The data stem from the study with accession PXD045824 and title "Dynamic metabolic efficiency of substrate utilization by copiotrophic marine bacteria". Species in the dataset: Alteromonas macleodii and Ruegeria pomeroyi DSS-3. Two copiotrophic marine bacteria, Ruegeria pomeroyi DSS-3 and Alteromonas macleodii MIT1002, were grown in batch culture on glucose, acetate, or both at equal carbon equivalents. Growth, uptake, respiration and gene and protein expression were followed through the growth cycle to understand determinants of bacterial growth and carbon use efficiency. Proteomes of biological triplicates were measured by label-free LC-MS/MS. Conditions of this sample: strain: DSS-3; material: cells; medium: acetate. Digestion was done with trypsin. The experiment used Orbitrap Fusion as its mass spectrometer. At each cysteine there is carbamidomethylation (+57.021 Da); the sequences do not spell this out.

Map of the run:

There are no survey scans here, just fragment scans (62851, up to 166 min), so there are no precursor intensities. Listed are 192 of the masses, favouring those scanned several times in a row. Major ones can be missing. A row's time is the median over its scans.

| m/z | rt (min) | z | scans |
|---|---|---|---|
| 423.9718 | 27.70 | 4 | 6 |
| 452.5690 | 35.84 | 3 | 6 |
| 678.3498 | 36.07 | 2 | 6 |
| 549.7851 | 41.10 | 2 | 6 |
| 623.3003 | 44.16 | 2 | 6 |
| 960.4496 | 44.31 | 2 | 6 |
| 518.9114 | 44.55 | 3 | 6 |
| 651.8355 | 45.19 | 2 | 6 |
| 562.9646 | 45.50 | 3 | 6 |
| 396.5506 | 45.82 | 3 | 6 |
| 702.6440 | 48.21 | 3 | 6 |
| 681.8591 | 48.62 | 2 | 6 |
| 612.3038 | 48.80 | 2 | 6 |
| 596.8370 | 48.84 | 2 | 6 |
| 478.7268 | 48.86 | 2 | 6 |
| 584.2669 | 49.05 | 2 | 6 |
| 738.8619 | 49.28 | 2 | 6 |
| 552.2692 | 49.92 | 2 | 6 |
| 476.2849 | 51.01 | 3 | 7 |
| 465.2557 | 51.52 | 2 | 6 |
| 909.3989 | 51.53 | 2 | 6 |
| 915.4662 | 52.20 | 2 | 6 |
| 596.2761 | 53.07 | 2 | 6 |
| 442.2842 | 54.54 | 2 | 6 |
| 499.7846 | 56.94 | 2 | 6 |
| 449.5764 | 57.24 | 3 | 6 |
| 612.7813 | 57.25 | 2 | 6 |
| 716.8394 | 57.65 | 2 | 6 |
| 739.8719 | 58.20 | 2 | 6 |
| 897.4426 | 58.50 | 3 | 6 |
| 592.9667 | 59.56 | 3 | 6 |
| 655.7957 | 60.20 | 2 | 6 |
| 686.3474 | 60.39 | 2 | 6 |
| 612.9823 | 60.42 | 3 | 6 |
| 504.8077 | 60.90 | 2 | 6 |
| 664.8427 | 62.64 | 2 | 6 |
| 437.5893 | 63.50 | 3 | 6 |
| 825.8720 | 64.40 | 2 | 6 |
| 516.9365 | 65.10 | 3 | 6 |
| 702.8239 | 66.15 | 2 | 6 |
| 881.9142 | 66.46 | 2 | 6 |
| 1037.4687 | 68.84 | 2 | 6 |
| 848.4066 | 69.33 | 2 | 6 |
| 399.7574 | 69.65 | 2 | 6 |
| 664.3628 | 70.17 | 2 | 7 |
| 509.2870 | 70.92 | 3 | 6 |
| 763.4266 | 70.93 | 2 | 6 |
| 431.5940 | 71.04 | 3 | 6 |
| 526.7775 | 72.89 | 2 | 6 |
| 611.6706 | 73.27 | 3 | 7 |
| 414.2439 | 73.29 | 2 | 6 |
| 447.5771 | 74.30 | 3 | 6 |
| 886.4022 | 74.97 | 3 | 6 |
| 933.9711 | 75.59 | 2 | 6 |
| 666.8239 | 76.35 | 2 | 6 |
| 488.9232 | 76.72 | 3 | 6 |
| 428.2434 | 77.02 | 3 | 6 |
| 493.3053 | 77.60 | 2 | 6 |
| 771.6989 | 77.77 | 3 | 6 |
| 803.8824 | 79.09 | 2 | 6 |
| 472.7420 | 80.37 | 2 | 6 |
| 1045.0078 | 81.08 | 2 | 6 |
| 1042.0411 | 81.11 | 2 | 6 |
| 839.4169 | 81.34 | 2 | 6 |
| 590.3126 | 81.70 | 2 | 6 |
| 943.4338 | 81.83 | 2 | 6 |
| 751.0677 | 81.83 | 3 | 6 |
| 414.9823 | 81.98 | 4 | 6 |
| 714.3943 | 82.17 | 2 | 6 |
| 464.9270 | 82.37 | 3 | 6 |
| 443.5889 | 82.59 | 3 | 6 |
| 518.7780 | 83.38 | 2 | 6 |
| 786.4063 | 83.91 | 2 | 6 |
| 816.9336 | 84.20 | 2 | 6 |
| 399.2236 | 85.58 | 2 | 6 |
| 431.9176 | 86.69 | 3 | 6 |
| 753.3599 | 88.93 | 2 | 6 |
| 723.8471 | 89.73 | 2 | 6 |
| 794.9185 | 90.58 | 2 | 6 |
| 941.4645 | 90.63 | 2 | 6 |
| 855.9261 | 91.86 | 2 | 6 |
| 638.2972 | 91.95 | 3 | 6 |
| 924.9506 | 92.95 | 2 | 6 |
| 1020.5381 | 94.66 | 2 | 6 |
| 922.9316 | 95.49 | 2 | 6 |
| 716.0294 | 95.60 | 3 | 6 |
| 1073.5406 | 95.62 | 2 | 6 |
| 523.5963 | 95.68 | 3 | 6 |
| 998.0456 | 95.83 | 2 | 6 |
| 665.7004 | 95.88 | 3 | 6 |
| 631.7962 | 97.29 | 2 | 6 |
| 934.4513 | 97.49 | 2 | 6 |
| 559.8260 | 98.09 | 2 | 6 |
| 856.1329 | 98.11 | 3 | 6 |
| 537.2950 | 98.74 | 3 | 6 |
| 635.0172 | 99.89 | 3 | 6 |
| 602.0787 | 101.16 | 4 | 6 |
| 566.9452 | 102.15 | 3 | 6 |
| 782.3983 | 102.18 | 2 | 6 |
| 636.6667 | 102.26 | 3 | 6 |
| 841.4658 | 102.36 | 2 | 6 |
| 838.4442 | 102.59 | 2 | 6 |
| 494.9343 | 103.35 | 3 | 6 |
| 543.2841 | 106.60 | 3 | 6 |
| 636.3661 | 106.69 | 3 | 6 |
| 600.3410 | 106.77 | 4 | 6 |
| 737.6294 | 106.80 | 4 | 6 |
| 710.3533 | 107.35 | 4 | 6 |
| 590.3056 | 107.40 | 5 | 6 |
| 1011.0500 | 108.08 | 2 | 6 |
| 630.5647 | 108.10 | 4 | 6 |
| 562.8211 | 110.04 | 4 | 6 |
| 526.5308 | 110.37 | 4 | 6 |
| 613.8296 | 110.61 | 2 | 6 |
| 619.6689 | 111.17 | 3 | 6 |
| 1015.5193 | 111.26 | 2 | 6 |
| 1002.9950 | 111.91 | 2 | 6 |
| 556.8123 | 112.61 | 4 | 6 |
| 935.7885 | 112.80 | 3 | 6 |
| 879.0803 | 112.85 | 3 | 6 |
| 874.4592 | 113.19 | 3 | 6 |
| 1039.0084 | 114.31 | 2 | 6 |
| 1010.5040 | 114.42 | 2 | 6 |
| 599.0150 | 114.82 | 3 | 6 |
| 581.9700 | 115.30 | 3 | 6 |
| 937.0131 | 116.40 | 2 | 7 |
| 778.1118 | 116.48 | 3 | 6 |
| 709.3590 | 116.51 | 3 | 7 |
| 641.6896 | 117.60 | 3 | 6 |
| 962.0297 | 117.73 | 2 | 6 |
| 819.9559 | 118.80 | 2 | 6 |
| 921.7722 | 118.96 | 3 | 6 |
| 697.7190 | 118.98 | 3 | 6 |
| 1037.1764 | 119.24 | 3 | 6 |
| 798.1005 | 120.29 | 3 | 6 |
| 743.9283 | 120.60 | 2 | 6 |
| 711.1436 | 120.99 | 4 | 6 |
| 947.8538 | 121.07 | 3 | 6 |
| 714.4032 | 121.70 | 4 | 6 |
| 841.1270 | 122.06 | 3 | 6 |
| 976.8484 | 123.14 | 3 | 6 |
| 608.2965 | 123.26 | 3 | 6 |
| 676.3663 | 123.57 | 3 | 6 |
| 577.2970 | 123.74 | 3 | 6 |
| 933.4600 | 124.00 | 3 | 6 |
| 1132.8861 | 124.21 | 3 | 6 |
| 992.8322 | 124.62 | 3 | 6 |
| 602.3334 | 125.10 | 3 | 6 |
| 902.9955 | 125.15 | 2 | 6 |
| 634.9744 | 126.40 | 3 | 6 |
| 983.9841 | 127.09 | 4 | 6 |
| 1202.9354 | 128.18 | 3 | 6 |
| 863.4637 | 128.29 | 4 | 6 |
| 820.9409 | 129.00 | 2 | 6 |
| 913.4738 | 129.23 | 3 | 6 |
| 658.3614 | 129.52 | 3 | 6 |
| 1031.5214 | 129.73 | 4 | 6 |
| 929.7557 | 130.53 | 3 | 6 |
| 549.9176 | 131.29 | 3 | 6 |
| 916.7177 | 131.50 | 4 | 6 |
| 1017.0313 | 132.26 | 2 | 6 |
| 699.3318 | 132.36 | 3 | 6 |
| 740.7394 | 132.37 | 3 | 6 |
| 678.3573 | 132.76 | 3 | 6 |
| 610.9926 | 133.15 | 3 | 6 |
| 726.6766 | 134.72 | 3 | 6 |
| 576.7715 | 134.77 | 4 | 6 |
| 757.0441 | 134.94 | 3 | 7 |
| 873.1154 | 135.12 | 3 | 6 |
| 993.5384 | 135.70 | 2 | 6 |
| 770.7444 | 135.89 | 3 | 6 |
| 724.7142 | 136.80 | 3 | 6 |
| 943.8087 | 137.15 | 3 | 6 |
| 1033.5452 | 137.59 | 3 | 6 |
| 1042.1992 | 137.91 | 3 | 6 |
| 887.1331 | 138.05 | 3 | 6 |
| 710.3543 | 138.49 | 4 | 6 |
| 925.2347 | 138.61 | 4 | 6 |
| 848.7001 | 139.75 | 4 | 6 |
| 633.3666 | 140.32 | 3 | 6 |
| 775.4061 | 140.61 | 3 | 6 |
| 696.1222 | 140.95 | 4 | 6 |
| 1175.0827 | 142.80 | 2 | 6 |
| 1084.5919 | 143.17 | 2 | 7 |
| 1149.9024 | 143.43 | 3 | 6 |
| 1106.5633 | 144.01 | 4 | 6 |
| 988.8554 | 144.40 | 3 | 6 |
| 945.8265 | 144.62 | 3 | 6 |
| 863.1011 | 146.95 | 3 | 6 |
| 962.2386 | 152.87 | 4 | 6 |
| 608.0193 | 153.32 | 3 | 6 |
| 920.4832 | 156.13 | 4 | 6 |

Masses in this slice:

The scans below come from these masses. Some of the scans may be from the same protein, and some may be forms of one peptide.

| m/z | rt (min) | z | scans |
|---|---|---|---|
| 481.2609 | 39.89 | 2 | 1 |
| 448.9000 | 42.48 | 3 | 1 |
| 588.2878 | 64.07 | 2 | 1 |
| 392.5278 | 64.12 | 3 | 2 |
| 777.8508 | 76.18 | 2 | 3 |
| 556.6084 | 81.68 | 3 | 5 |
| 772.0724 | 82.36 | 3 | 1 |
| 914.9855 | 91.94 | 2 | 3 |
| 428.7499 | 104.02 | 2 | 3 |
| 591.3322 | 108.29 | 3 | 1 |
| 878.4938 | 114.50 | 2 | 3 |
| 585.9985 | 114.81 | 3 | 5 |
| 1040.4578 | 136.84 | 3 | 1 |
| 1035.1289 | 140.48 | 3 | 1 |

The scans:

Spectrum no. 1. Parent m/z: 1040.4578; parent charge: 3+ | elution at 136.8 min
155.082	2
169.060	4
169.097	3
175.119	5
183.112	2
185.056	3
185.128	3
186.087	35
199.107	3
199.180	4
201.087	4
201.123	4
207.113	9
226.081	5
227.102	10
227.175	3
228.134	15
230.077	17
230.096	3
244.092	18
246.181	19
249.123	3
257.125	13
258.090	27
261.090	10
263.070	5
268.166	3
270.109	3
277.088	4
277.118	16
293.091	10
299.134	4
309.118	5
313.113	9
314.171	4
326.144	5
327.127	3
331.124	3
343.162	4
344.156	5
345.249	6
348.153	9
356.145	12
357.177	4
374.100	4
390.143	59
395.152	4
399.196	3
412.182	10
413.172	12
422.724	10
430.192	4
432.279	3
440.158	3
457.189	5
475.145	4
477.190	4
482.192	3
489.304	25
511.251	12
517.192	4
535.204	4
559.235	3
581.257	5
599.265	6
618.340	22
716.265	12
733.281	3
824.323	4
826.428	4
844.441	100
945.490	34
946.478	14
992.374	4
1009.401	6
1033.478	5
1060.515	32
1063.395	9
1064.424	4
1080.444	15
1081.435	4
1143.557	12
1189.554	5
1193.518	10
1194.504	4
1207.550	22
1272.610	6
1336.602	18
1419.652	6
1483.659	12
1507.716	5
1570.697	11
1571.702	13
Candidate sequences:
* ANASMEEFEALLNESFEM(ox)DTPEEGSVVK 99%
Source protein: 30S ribosomal protein S1 (rpsA, Q5LVA0)
Assigned peaks:
  169.06 b2-NH3
  185.13 internal-AL
  186.09 b2
  199.11 internal-TP
  199.18 internal-LL-CO
  201.09 internal-EA
  226.08 internal-NE-H2O
  227.10 internal-PE
  227.18 internal-LL
  228.13 internal-LN
  244.09 internal-NE
  246.18 y2
  249.12 internal-EF-CO
  257.13 b3
  261.09 internal-ME
  263.07 internal-M(ox)D
  277.09 internal-EM(ox)
  277.12 internal-EF
  313.11 internal-NES-H2O
  314.17 internal-EAL
  326.14 b4-H2O
  327.13 b4-NH3
  331.12 internal-NES
  344.16 b4
  345.25 y3
  348.15 internal-FEA
  356.15 internal-PEE
  357.18 internal-LNE
  422.72 y8 2+
  432.28 y4
  457.19 b5-H2O
  489.30 y5
  535.20 internal-EEFE
  599.27 internal-PEEGSV
  618.34 y6
  716.27 b7-NH3
  733.28 b7
  826.43 y8-H2O
  844.44 y8
  945.49 y9
  992.37 b9-NH3
  1009.40 b9
  1060.52 y10
  1063.40 b10-NH3
  1143.56 y11-CH4SO
  1189.55 y11-H2O
  1193.52 b11
  1207.55 y11
  1336.60 y12
  1483.66 y13
  1570.70 y14
  1571.70 y14 13C

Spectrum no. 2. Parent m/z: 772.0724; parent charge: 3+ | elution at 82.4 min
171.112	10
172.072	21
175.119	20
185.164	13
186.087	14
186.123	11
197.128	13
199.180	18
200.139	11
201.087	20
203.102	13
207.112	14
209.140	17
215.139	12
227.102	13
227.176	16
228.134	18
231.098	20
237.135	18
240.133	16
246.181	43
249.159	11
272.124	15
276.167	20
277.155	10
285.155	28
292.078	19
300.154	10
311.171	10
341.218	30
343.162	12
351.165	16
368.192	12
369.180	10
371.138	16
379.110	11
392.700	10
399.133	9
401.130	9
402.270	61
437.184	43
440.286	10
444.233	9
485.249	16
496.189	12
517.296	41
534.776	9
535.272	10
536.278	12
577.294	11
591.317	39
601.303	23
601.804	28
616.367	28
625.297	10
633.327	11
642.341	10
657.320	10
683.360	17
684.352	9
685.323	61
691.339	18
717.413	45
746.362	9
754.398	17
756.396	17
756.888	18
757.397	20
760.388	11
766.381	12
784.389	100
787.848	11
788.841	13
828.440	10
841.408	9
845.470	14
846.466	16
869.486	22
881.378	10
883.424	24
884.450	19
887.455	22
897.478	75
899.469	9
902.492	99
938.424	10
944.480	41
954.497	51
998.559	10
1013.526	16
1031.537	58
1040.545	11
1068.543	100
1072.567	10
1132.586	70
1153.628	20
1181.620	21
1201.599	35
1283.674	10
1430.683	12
Candidate sequences:
* AEQRAEVIGNLTEGQTVDGVVK picked at isotope +1 99%
Source protein: 30S ribosomal protein S1 (rpsA, Q5LVA0)
Assigned peaks:
  171.11 internal-IG
  172.07 internal-GN
  186.09 internal-GQ
  197.13 internal-LT-H2O
  200.14 internal-NL-CO
  201.09 b2
  203.10 internal-TE-CO
  215.14 internal-LT
  228.13 internal-NL
  231.10 internal-TE
  246.18 y2
  272.12 internal-VDG
  285.16 internal-IGN
  300.15 internal-AEV
  343.16 b6 2+
  392.70 b7 2+
  402.27 y4
  485.25 b4
  517.30 y5
  534.78 b10 2+
  591.32 b11 2+
  616.37 y6
  633.33 b12-NH3 2+
  685.32 b6
  717.41 y7
  756.40 y15-H2O 2+
  766.38 b7-H2O
  784.39 b7
  828.44 y8-NH3
  845.47 y8
  846.47 y8 13C
  869.49 a8
  897.48 b8
  902.49 y9
  954.50 b9
  1013.53 y10-H2O
  1031.54 y10
  1040.55 a10
  1068.54 b10
  1132.59 y11
  1153.63 a11
  1181.62 b11

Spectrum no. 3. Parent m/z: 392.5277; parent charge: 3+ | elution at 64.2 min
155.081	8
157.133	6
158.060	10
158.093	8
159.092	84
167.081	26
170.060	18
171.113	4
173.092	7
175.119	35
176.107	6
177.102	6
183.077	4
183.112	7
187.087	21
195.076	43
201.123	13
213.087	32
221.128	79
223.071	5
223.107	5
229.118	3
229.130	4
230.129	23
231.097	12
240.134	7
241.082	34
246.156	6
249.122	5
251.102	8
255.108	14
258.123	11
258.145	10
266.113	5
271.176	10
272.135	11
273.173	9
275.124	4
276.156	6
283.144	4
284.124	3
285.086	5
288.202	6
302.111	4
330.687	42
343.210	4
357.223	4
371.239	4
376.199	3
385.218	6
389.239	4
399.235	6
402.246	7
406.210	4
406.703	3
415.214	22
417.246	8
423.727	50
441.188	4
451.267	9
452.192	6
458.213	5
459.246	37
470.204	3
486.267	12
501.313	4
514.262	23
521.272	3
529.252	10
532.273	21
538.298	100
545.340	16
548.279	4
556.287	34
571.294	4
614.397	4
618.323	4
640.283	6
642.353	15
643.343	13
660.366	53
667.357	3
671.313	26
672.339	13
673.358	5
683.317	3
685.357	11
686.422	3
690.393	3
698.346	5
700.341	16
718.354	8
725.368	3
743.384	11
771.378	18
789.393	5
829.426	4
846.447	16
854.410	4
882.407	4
Candidate sequences:
* EEAWDRLEK 99%
Source protein: 30S ribosomal protein S1 (rpsA, Q5LVA0)
Assigned peaks:
  159.09 W immonium
  231.10 a2
  241.08 b2-H2O
  258.15 y2-H2O
  273.17 y4 2+
  276.16 y2
  330.69 y5 2+
  385.22 internal-DRL
  389.24 y3
  399.24 internal-RLE
  415.21 y6-NH3 2+
  423.73 y6 2+
  458.21 internal-WDR
  459.25 y7 2+
  514.26 internal-DRLE
  529.25 internal-AWDR
  545.34 y4
  642.35 y5-H2O
  643.34 y5-NH3
  660.37 y5
  829.43 y6-NH3
  846.45 y6
  882.41 b7-H2O

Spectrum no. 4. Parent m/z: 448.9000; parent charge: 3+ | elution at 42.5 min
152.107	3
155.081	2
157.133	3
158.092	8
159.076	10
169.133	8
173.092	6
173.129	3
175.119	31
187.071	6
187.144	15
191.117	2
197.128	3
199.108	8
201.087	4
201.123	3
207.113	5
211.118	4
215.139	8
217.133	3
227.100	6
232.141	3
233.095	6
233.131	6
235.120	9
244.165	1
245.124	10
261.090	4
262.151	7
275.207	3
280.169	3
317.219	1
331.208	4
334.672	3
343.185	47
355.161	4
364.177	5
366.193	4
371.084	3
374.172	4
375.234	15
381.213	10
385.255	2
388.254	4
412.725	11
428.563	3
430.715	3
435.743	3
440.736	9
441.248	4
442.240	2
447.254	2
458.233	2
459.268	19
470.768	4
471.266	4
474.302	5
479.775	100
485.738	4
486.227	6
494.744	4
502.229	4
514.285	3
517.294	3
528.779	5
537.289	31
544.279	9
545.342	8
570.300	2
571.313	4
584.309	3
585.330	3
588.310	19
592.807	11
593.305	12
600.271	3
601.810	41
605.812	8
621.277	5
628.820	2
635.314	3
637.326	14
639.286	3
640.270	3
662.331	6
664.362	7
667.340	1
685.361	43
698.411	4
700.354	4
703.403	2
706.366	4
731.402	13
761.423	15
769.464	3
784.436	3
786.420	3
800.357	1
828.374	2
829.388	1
Candidate sequences:
* AAEN(deam)ARGEAVISR 99%
Source protein: 30S ribosomal protein S1 (rpsA, Q5LVA0)
Assigned peaks:
  158.09 y1-NH3
  159.08 internal-N(deam)A-CO
  173.09 internal-AE-CO
  173.13 internal-IS-CO
  175.12 y1
  187.07 internal-N(deam)A
  201.09 internal-AE
  201.12 internal-IS
  245.12 y2-NH3
  262.15 y2
  375.23 y3
  435.74 y8-NH3 2+
  470.77 y9-H2O 2+
  471.27 y9-NH3 2+
  474.30 y4
  479.78 y9 2+
  485.74 b10 2+
  528.78 y10-NH3 2+
  537.29 y10 2+
  545.34 y5
  592.81 y11-H2O 2+
  593.31 y11-H2O 2+ 13C
  601.81 y11 2+
  628.82 y12-NH3 2+
  637.33 y12 2+
  731.40 y7
  800.36 b8

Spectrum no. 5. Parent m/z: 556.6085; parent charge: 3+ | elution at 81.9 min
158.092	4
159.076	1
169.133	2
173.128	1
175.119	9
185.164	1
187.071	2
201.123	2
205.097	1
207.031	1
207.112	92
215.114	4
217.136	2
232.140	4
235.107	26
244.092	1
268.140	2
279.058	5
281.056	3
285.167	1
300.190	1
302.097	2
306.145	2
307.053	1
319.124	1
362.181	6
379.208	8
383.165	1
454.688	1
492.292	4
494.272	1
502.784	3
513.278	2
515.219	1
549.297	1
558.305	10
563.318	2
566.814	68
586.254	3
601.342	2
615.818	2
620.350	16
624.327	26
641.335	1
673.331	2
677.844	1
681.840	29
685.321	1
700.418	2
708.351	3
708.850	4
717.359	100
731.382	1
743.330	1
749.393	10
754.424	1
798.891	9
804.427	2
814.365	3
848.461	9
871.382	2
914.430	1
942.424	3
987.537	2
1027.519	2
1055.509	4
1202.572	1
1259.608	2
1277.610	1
Candidate sequences:
* AYADDQRVEGAIFGR 99%
Source protein: 30S ribosomal protein S1 (rpsA, Q5LVA0)
Assigned peaks:
  158.09 y1-NH3
  159.08 internal-AD-CO
  175.12 y1
  187.07 internal-AD
  205.10 internal-FG
  207.11 a2
  215.11 y2-NH3
  232.14 y2
  235.11 b2
  244.09 internal-DQ
  285.17 internal-QR
  302.10 internal-ADD
  306.15 b3
  362.18 y3-NH3
  379.21 y3
  492.29 y4
  494.27 y9-NH3 2+
  502.78 y9 2+
  513.28 internal-QRVE
  515.22 internal-DDQR
  558.31 y10-NH3 2+
  566.81 y10 2+
  615.82 y11-NH3 2+
  620.35 y6
  624.33 y11 2+
  673.33 y12-NH3 2+
  681.84 y12 2+
  708.35 y13-H2O 2+
  708.85 y13-NH3 2+
  717.36 y13 2+
  731.38 y7-H2O
  749.39 y7
  798.89 y14 2+
  848.46 y8
  987.54 y9-NH3

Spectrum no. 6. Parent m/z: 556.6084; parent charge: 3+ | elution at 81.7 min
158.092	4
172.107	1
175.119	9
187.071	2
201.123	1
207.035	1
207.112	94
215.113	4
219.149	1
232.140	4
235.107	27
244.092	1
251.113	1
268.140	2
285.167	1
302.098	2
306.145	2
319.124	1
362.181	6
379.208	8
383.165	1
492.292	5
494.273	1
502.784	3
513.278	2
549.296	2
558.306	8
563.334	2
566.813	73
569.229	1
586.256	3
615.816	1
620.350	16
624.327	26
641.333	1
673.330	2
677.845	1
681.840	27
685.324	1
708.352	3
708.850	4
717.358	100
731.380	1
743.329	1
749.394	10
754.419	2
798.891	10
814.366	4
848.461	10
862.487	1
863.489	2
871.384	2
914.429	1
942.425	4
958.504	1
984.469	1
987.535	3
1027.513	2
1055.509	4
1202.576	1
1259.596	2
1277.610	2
Same precursor as scan 5 and at about the same time. Recurring here: that scan's y7, y8, y9 2+, y10 2+, y11 2+, y12 2+, y13 2+ and y14 2+.
Candidate sequences:
* AYADDQRVEGAIFGR 99%
Source protein: 30S ribosomal protein S1 (rpsA, Q5LVA0)
Assigned peaks:
  158.09 y1-NH3
  175.12 y1
  187.07 internal-AD
  207.11 a2
  215.11 y2-NH3
  232.14 y2
  235.11 b2
  244.09 internal-DQ
  285.17 internal-QR
  302.10 internal-ADD
  306.15 b3
  362.18 y3-NH3
  379.21 y3
  492.29 y4
  494.27 y9-NH3 2+
  502.78 y9 2+
  513.28 internal-QRVE
  558.31 y10-NH3 2+
  563.33 y5
  566.81 y10 2+
  615.82 y11-NH3 2+
  620.35 y6
  624.33 y11 2+
  673.33 y12-NH3 2+
  681.84 y12 2+
  708.35 y13-H2O 2+
  708.85 y13-NH3 2+
  717.36 y13 2+
  731.38 y7-H2O
  749.39 y7
  798.89 y14 2+
  848.46 y8
  987.54 y9-NH3

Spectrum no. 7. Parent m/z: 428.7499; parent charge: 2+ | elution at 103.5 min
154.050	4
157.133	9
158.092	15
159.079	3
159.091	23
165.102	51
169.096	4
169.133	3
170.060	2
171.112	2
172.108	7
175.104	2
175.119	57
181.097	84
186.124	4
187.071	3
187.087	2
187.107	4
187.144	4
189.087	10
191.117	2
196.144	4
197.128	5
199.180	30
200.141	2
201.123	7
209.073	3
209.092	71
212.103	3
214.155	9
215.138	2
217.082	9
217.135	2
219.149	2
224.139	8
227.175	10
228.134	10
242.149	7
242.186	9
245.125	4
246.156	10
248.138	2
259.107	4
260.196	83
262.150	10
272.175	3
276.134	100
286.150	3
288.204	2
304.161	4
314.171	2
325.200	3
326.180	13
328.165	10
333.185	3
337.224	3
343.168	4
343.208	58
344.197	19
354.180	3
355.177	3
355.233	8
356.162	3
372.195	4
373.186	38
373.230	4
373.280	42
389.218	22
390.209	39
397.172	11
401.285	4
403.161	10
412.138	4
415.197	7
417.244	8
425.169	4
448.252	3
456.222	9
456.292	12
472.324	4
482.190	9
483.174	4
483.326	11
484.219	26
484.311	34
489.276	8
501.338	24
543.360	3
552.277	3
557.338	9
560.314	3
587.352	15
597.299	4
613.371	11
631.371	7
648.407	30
Candidate sequences:
* (pyro)-QPFQILK 99%
Source protein: 30S ribosomal protein S1 (rpsA, Q5LVA0)
Assigned peaks:
  181.10 a2
  209.09 b2
  242.19 y2-H2O
  260.20 y2
  328.17 a3
  355.23 internal-QIL
  356.16 b3
  373.19 internal-PFQ
  373.23 y6 2+
  373.28 y3
  389.22 internal-FQI
  456.22 a4
  483.33 y4-H2O
  484.22 b4
  484.31 y4-NH3
  501.34 y4
  597.30 b5
  648.41 y5
Probably co-isolated: SEWLDVTLPAR (3+), giving y1 175.12, b2 217.08, y2 246.16, y3 343.21, b3 403.16, y4 456.29, y5 557.34

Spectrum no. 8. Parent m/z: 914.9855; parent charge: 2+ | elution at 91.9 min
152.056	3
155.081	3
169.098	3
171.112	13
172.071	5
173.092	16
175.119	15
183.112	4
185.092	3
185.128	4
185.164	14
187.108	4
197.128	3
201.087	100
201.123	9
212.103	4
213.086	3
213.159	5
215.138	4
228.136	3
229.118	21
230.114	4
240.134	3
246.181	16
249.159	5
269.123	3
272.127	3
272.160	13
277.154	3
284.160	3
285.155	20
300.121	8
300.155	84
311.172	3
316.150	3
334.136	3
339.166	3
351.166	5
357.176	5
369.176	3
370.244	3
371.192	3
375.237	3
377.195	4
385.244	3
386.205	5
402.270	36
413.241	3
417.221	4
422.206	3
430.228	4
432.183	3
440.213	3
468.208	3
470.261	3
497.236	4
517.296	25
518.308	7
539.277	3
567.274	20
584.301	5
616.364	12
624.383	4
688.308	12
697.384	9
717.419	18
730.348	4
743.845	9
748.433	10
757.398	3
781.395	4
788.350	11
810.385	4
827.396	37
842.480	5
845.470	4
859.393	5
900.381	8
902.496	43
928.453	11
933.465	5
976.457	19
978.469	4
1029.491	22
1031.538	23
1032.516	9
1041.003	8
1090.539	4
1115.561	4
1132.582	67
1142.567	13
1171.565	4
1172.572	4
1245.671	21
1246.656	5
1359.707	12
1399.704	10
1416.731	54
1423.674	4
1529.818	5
Candidate sequences:
* AEVIGNLTEGQTVDGVVK 99%
Source protein: 30S ribosomal protein S1 (rpsA, Q5LVA0)
Assigned peaks:
  171.11 internal-IG
  172.07 internal-GN
  173.09 a2
  183.11 internal-TV-H2O
  185.16 internal-VI-CO
  197.13 internal-LT-H2O
  201.09 b2
  201.12 internal-TV
  212.10 internal-QT-H2O
  213.16 internal-VI
  215.14 internal-LT
  228.14 internal-NL
  229.12 internal-EV
  230.11 internal-QT
  246.18 y2
  272.16 a3
  285.16 internal-IGN
  300.16 b3
  316.15 internal-TVD
  371.19 internal-VDGV
  385.24 y4-NH3
  386.21 internal-GNLT
  402.27 y4
  413.24 b4
  470.26 b5
  517.30 y5
  567.27 b6-NH3
  584.30 b6
  616.36 y6
  697.38 b7
  717.42 y7
  845.47 y8
  902.50 y9
  1031.54 y10
  1115.56 y11-NH3
  1132.58 y11
  1245.67 y12
  1359.71 y13
  1399.70 y14-NH3
  1416.73 y14
  1529.82 y15

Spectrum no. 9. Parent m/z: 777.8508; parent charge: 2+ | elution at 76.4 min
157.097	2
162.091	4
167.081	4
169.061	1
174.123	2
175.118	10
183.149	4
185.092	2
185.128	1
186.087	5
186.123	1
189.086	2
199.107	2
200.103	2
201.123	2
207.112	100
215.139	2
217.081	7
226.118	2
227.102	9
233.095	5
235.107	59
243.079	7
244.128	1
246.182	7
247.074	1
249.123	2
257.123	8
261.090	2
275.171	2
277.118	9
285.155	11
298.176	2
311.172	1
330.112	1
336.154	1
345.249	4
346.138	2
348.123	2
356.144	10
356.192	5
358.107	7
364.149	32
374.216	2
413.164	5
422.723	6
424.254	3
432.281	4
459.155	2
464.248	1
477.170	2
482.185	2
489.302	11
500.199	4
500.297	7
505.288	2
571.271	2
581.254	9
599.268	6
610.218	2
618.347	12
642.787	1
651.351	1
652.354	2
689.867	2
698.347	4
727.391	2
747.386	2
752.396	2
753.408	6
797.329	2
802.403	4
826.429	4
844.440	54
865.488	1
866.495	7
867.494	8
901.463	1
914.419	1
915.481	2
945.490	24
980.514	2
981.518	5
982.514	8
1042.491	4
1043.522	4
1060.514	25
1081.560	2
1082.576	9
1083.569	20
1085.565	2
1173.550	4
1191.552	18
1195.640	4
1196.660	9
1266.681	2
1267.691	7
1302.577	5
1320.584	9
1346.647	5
Compared with scan 1, the neutral mass is about 1564.66 Da lighter. Shared peaks include scan 1's y3, y4, y5, y6, y8, y8 2+, y9 and y10.
Candidate sequences:
* SFEMDTPEEGSVVK 99%
Source protein: 30S ribosomal protein S1 (rpsA, Q5LVA0)
Assigned peaks:
  189.09 internal-DT-CO
  199.11 internal-TP
  207.11 a2
  217.08 internal-DT
  226.12 internal-GSV-H2O
  227.10 internal-PE
  233.10 internal-EM-CO
  235.11 b2
  243.08 internal-EM-H2O
  244.13 internal-GSV
  246.18 y2
  247.07 internal-MD
  249.12 internal-FE-CO
  261.09 internal-EM
  277.12 internal-FE
  330.11 internal-MDT-H2O
  336.15 a3
  345.25 y3
  346.14 b3-H2O
  348.12 internal-MDT
  356.14 internal-PEE
  364.15 b3
  413.16 internal-PEEG
  422.72 y8 2+
  432.28 y4
  489.30 y5
  500.20 internal-PEEGS
  599.27 internal-PEEGSV
  610.22 b5
  618.35 y6
  747.39 y7
  826.43 y8-H2O
  844.44 y8
  945.49 y9
  1060.51 y10
  1173.55 y11-H2O
  1191.55 y11
  1302.58 y12-H2O
  1320.58 y12

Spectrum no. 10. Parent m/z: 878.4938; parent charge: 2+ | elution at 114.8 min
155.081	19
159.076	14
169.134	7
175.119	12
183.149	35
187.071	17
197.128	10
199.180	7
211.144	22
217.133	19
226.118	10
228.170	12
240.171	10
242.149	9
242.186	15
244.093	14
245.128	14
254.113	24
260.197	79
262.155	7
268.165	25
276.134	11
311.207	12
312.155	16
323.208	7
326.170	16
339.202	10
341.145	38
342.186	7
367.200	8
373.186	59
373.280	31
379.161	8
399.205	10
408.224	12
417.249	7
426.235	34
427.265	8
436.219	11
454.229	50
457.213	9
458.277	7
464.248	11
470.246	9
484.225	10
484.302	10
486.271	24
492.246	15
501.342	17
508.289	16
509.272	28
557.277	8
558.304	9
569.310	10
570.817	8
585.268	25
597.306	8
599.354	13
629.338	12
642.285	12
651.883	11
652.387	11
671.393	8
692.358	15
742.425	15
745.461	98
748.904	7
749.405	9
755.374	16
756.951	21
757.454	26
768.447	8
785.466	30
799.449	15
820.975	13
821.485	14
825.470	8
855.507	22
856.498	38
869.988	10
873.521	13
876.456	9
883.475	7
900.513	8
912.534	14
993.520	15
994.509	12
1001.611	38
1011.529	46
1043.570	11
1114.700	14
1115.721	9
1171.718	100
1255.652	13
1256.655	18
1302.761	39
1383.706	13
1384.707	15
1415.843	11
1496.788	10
Relative to scan 7, the neutral mass is about 899.49 Da heavier. Recurring here: scan 7's y2, y3 and y4. Shifted by that mass: scan 7's b3 to 1255.65 (b12 here), b4 to 1383.71 (b13 here), b5 to 1496.79 (b14 here).
Candidate sequences:
* DAGPLMGLKQPFQILK 99%
Source protein: 30S ribosomal protein S1 (rpsA, Q5LVA0)
Assigned peaks:
  155.08 internal-GP
  159.08 a2
  183.15 internal-PL-CO
  187.07 b2
  211.14 internal-PL
  217.13 internal-PF-CO
  226.12 internal-QP
  242.15 internal-QI
  242.19 y2-H2O
  244.09 b3
  245.13 internal-PF
  260.20 y2
  268.17 internal-GPL
  276.13 internal-FQ
  339.20 internal-AGPL
  341.15 b4
  342.19 internal-PLM
  373.19 internal-QPF
  373.28 y3
  399.21 internal-GPLM
  426.24 a5
  427.27 internal-GLKQ
  436.22 b5-H2O
  454.23 b5
  486.27 internal-PFQI
  501.34 y4
  557.28 a6
  585.27 b6
  599.35 internal-PFQIL
  642.29 b7
  651.88 y11 2+
  652.39 y11 2+ 13C
  692.36 b13 2+
  745.46 y6
  748.90 b14 2+
  749.41 b14 2+ 13C
  755.37 b8
  756.95 y13 2+
  757.45 y13 2+ 13C
  785.47 y14 2+
  820.98 y15 2+
  856.50 y7-NH3
  869.99 precursor-NH3 2+
  873.52 y7
  883.48 b9
  993.52 b10-H2O
  994.51 b10-NH3
  1001.61 y8
  1011.53 b10
  1114.70 y9
  1171.72 y10
  1255.65 b12
  1256.66 b12 13C
  1302.76 y11
  1383.71 b13
  1384.71 b13 13C
  1415.84 y12
  1496.79 b14

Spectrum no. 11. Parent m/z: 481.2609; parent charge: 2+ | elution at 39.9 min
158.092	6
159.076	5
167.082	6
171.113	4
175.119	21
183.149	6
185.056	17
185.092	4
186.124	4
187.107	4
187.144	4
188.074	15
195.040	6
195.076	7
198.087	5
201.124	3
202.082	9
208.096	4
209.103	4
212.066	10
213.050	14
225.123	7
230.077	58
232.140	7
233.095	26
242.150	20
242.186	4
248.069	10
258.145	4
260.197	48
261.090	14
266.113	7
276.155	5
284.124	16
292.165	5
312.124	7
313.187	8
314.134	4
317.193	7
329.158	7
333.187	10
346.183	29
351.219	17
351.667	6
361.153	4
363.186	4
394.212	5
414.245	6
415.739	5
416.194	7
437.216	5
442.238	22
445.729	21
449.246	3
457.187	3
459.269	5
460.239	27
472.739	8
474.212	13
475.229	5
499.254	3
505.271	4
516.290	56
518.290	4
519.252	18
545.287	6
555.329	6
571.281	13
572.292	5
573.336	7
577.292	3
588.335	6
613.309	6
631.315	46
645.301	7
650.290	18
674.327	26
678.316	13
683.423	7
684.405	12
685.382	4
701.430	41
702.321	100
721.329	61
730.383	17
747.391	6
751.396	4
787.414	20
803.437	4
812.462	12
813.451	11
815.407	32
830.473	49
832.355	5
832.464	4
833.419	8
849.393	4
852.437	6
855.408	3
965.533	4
Candidate sequences:
* MEGRVELK 99%
Source protein: 30S ribosomal protein S1 (rpsA, Q5LVA0)
Assigned peaks:
  233.10 a2
  242.19 y2-H2O
  260.20 y2
  261.09 b2
  351.22 y6 2+
  351.67 b6 2+
  415.74 y7 2+
  442.24 internal-EGRV
  457.19 b4-NH3
  474.21 b4
  674.33 a6
  683.42 y6-H2O
  684.41 y6-NH3
  701.43 y6
  702.32 b6
  787.41 a7
  812.46 y7-H2O
  813.45 y7-NH3
  815.41 b7
  830.47 y7
Probably co-isolated: LQAMGETGR (2+), giving y1 175.12, y2 232.14, b2 242.15, b3 313.19, y3 333.19, y5 519.25, y6 650.29, y7 721.33, y8 849.39

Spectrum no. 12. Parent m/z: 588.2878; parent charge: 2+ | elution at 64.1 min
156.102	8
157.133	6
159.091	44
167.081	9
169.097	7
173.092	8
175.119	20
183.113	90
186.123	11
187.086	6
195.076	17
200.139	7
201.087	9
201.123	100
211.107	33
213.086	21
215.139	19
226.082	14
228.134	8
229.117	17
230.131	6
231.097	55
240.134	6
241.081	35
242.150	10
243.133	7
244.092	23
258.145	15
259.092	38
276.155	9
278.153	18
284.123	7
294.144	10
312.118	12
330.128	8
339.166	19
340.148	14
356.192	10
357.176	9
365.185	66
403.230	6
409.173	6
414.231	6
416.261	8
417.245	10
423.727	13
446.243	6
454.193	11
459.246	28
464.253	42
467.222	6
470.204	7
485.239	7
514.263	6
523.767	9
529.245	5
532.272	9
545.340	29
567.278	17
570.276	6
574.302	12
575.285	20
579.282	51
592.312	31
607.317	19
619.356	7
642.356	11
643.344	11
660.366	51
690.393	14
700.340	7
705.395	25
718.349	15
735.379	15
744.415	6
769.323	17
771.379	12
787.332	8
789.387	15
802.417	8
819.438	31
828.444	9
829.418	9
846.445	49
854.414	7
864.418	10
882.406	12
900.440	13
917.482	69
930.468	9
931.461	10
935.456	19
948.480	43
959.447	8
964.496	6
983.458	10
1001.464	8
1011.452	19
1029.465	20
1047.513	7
Same neutral mass as scan 3, in a different charge state and at about the same time. Shared peaks include that scan's y2, y4, y5, y6, y6 2+ and y7 2+.
Candidate sequences:
* EEAWDRLEK 99%
Source protein: 30S ribosomal protein S1 (rpsA, Q5LVA0)
Assigned peaks:
  159.09 W immonium
  231.10 a2
  241.08 b2-H2O
  258.15 y2-H2O
  259.09 b2
  276.16 y2
  312.12 b3-H2O
  330.13 b3
  423.73 y6 2+
  459.25 y7 2+
  514.26 internal-DRLE
  523.77 y8 2+
  545.34 y4
  579.28 precursor-H2O 2+
  642.36 y5-H2O
  643.34 y5-NH3
  660.37 y5
  769.32 b6-H2O
  787.33 b6
  829.42 y6-NH3
  846.45 y6
  882.41 b7-H2O
  917.48 y7
  1001.46 a8
  1011.45 b8-H2O
  1029.47 b8
Probably co-isolated: EVENLQVSMK (2+), giving b2 229.12, y2 278.15, y3 365.19, y4 464.25, y5 592.31, y6 705.40, y7 819.44, y8 948.48

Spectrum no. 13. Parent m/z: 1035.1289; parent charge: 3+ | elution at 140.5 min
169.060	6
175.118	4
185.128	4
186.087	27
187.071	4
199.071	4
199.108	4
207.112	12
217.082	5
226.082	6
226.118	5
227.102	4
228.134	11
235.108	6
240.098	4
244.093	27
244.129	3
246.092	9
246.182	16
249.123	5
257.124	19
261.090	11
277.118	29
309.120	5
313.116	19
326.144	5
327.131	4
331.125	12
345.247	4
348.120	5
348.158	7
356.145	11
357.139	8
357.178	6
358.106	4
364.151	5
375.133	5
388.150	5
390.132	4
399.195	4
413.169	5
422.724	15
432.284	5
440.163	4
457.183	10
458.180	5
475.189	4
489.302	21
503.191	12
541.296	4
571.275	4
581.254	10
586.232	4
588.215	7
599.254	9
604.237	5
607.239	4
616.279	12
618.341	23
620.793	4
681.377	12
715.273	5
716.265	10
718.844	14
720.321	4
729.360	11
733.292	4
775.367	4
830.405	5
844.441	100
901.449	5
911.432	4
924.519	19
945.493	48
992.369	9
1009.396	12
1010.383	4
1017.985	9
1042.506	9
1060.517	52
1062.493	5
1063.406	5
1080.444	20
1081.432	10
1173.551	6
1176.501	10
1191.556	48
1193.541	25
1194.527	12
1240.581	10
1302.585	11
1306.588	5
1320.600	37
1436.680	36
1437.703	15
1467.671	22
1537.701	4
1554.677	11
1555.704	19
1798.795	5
Against scan 1, the neutral mass is about 15.99 Da lighter. Recurring here: scan 1's y3, y4, y5, y6, y8, y8 2+, y9 and y10. Moved by the same mass: that scan's y11 to 1191.56, y12 to 1320.60, y13 to 1467.67, y14 to 1554.68.
Candidate sequences:
* ANASMEEFEALLNESFEMDTPEEGSVVK 99%
Source protein: 30S ribosomal protein S1 (rpsA, Q5LVA0)
Assigned peaks:
  169.06 b2-NH3
  185.13 internal-AL
  186.09 b2
  187.07 internal-EG
  199.07 internal-ES-H2O
  199.11 internal-TP
  207.11 internal-SF-CO
  217.08 internal-ES
  226.08 internal-NE-H2O
  226.12 internal-GSV-H2O
  227.10 internal-PE
  228.13 internal-LN
  235.11 internal-SF
  240.10 b3-NH3
  244.09 internal-NE
  244.13 internal-GSV
  246.18 y2
  249.12 internal-EF-CO
  257.12 b3
  261.09 internal-ME
  277.12 internal-EF
  313.12 internal-NES-H2O
  326.14 b4-H2O
  327.13 b4-NH3
  331.13 internal-NES
  345.25 y3
  348.12 internal-SME
  348.16 internal-FEA
  356.15 internal-PEE
  357.18 internal-LNE
  364.15 internal-ESF
  390.13 internal-MEE
  413.17 internal-PEEG
  422.72 y8 2+
  432.28 y4
  457.18 b5-H2O
  475.19 b5
  489.30 y5
  586.23 b6-H2O
  604.24 b6
  618.34 y6
  715.27 b7-H2O
  716.27 b7-NH3
  733.29 b7
  844.44 y8
  945.49 y9
  992.37 b9-NH3
  1009.40 b9
  1042.51 y10-H2O
  1060.52 y10
  1063.41 b10-NH3
  1080.44 b10
  1173.55 y11-H2O
  1176.50 b11-NH3
  1191.56 y11
  1302.59 y12-H2O
  1306.59 b12
  1320.60 y12
  1467.67 y13
  1537.70 y14-NH3
  1554.68 y14

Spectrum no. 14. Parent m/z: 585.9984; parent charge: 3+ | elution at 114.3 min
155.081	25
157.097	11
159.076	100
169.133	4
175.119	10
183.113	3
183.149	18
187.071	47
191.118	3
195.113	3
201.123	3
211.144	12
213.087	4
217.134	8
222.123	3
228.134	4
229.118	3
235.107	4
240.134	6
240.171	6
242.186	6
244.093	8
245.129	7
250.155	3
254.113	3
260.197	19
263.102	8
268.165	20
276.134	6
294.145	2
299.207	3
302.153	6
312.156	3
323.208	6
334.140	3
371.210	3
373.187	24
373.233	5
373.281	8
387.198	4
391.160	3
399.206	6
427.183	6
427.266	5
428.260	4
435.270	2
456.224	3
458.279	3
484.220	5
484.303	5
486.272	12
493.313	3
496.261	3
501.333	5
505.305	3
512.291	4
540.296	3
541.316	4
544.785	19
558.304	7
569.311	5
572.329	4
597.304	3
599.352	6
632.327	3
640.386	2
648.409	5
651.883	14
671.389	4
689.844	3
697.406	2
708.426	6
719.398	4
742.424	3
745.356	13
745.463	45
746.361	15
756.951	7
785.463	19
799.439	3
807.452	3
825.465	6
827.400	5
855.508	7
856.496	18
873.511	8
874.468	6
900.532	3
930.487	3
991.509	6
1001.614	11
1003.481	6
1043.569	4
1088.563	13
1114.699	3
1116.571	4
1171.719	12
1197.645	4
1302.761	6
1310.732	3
The same neutral mass as scan 10, at another charge and at about the same time. The peaks in common include scan 10's y7, y8, y9, y10, y11, y11 2+, y13 2+ and y14 2+.
Candidate sequences:
* DAGPLMGLKQPFQILK 99%
Source protein: 30S ribosomal protein S1 (rpsA, Q5LVA0)
Assigned peaks:
  155.08 internal-GP
  159.08 a2
  183.15 internal-PL-CO
  187.07 b2
  211.14 internal-PL
  217.13 internal-PF-CO
  242.19 y2-H2O
  244.09 b3
  245.13 internal-PF
  260.20 y2
  268.17 internal-GPL
  276.13 internal-FQ
  299.21 internal-GLK
  302.15 internal-LMG
  373.19 internal-QPF
  373.23 y6 2+
  373.28 y3
  399.21 internal-GPLM
  427.27 internal-GLKQ
  486.27 internal-PFQI
  512.29 internal-PLMGL
  599.35 internal-PFQIL
  640.39 internal-PLMGLK
  648.41 y5
  651.88 y11 2+
  708.43 y12 2+
  745.46 y6
  756.95 y13 2+
  785.46 y14 2+
  856.50 y7-NH3
  873.51 y7
  1001.61 y8
  1114.70 y9
  1171.72 y10
  1302.76 y11
Probably co-isolated: ETVDLIPGSQFHLFR (3+), giving y1 175.12, y3 435.27, y4 572.33, y5 719.40, y8 991.51, y9 1088.56

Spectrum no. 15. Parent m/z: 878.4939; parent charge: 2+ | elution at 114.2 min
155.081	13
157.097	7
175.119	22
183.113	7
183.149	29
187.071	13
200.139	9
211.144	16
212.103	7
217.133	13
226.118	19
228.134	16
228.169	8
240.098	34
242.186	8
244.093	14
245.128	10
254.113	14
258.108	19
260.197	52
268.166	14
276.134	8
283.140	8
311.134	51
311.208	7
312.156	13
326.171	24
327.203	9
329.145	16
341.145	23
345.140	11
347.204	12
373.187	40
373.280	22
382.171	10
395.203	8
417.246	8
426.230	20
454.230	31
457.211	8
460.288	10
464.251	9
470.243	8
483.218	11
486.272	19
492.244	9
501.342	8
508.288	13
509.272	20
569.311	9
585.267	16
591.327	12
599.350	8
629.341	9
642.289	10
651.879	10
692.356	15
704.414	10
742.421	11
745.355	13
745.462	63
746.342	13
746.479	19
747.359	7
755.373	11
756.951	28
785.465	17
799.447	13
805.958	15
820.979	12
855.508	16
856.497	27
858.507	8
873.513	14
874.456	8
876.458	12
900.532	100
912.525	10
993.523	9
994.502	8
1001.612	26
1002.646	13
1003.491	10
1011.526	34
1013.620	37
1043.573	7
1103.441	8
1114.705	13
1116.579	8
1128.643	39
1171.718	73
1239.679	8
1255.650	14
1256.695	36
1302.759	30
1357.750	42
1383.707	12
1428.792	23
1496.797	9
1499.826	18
Same neutral mass as scan 14, at another charge and at about the same time. Shared peaks include scan 14's y7, y8, y9, y10, y11, y11 2+, y13 2+ and y14 2+.
Candidate sequences:
* DAGPLMGLKQPFQILK 99%
Source protein: 30S ribosomal protein S1 (rpsA, Q5LVA0)
Assigned peaks:
  187.07 b2
  226.12 internal-AGP
  242.19 y2-H2O
  244.09 b3
  260.20 y2
  268.17 internal-GPL
  341.15 b4
  373.19 internal-QPF
  373.28 y3
  454.23 b5
  486.27 internal-PFQI
  501.34 y4
  585.27 b6
  599.35 internal-PFQIL
  642.29 b7
  651.88 y11 2+
  692.36 b13 2+
  745.46 y6
  755.37 b8
  756.95 y13 2+
  785.47 y14 2+
  820.98 y15 2+
  856.50 y7-NH3
  873.51 y7
  993.52 b10-H2O
  994.50 b10-NH3
  1001.61 y8
  1011.53 b10
  1114.71 y9
  1171.72 y10
  1255.65 b12
  1302.76 y11
  1383.71 b13
  1496.80 b14

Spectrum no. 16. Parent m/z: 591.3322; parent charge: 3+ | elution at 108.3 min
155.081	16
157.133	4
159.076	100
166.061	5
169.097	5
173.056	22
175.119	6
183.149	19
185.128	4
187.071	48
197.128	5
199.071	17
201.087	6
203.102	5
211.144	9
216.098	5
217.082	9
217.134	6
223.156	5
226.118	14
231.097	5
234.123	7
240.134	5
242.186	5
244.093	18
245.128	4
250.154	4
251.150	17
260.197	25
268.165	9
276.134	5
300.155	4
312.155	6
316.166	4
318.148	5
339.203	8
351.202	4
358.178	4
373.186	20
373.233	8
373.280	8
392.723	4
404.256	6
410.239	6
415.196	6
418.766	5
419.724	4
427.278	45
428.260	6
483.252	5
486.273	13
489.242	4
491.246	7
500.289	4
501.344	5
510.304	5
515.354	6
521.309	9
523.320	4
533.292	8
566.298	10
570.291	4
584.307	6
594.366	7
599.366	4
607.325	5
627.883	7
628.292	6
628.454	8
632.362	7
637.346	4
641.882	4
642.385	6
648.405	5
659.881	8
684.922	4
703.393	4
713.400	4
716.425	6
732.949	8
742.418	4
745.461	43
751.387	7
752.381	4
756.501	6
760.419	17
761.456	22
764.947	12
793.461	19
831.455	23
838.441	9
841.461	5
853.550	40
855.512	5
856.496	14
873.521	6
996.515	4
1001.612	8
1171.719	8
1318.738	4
Against scan 14, this peptide measures about 16.00 Da heavier. Recurring here: that scan's y2, y3, y5, y6, y6 2+, y7, y8 and y10. Moved by the same mass, divided by the ion's charge: that scan's y11 2+ to 659.88, y12 2+ to 716.43, y13 2+ to 764.95, y14 2+ to 793.46.
Candidate sequences:
* DAGPLM(ox)GLKQPFQILK 99%
Source protein: 30S ribosomal protein S1 (rpsA, Q5LVA0)
Assigned peaks:
  159.08 a2
  187.07 b2
  216.10 a3
  226.12 internal-AGP
  242.19 y2-H2O
  244.09 b3
  260.20 y2
  268.17 internal-GPL
  318.15 internal-LM(ox)G
  339.20 internal-AGPL
  358.18 internal-PLM(ox)
  373.19 internal-QPF
  373.23 y6 2+
  373.28 y3
  486.27 internal-PFQI
  501.34 y4
  510.30 y13 3+
  627.88 y11-CH4SO 2+
  648.41 y5
  659.88 y11 2+
  716.43 y12 2+
  732.95 y13-CH4SO 2+
  745.46 y6
  761.46 y14-CH4SO 2+
  764.95 y13 2+
  793.46 y14 2+
  856.50 y7-NH3
  873.52 y7
  1001.61 y8
  1171.72 y10
Probably co-isolated: LHPAFANLTEAEMIKDGLSAPLHSGAEK (5+), giving b2 251.15, y5 491.25, b6 637.35, b7 751.39, y8 838.44, y10 996.52

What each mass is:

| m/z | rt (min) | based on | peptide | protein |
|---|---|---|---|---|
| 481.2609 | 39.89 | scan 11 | MEGRVELK | rpsA |
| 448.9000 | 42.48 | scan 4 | AAEN(deam)ARGEAVISR | rpsA |
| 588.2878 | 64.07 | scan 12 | EEAWDRLEK | rpsA |
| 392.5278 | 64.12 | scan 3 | EEAWDRLEK | rpsA |
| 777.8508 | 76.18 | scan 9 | SFEMDTPEEGSVVK | rpsA |
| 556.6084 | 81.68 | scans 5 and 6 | AYADDQRVEGAIFGR | rpsA |
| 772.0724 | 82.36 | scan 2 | AEQRAEVIGNLTEGQTVDGVVK picked at isotope +1 | rpsA |
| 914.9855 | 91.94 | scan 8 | AEVIGNLTEGQTVDGVVK | rpsA |
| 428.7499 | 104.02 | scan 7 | (pyro)-QPFQILK | rpsA |
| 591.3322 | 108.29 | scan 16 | DAGPLM(ox)GLKQPFQILK | rpsA |
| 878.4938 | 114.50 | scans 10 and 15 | DAGPLMGLKQPFQILK | rpsA |
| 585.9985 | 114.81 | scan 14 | DAGPLMGLKQPFQILK | rpsA |
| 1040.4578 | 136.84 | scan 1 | ANASMEEFEALLNESFEM(ox)DTPEEGSVVK | rpsA |
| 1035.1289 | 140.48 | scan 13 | ANASMEEFEALLNESFEMDTPEEGSVVK | rpsA |

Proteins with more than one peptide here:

- Scans 1, 2, 3, 4, 5, 6, 7, 8, 9, 10, 11, 12, 13, 14, 15 and 16: 10 peptides of 30S ribosomal protein S1 (rpsA, Q5LVA0). These scans cover residues 2-29, 48-55, 78-90, 96-119, 147-162 and 183-204 of its 558 residues.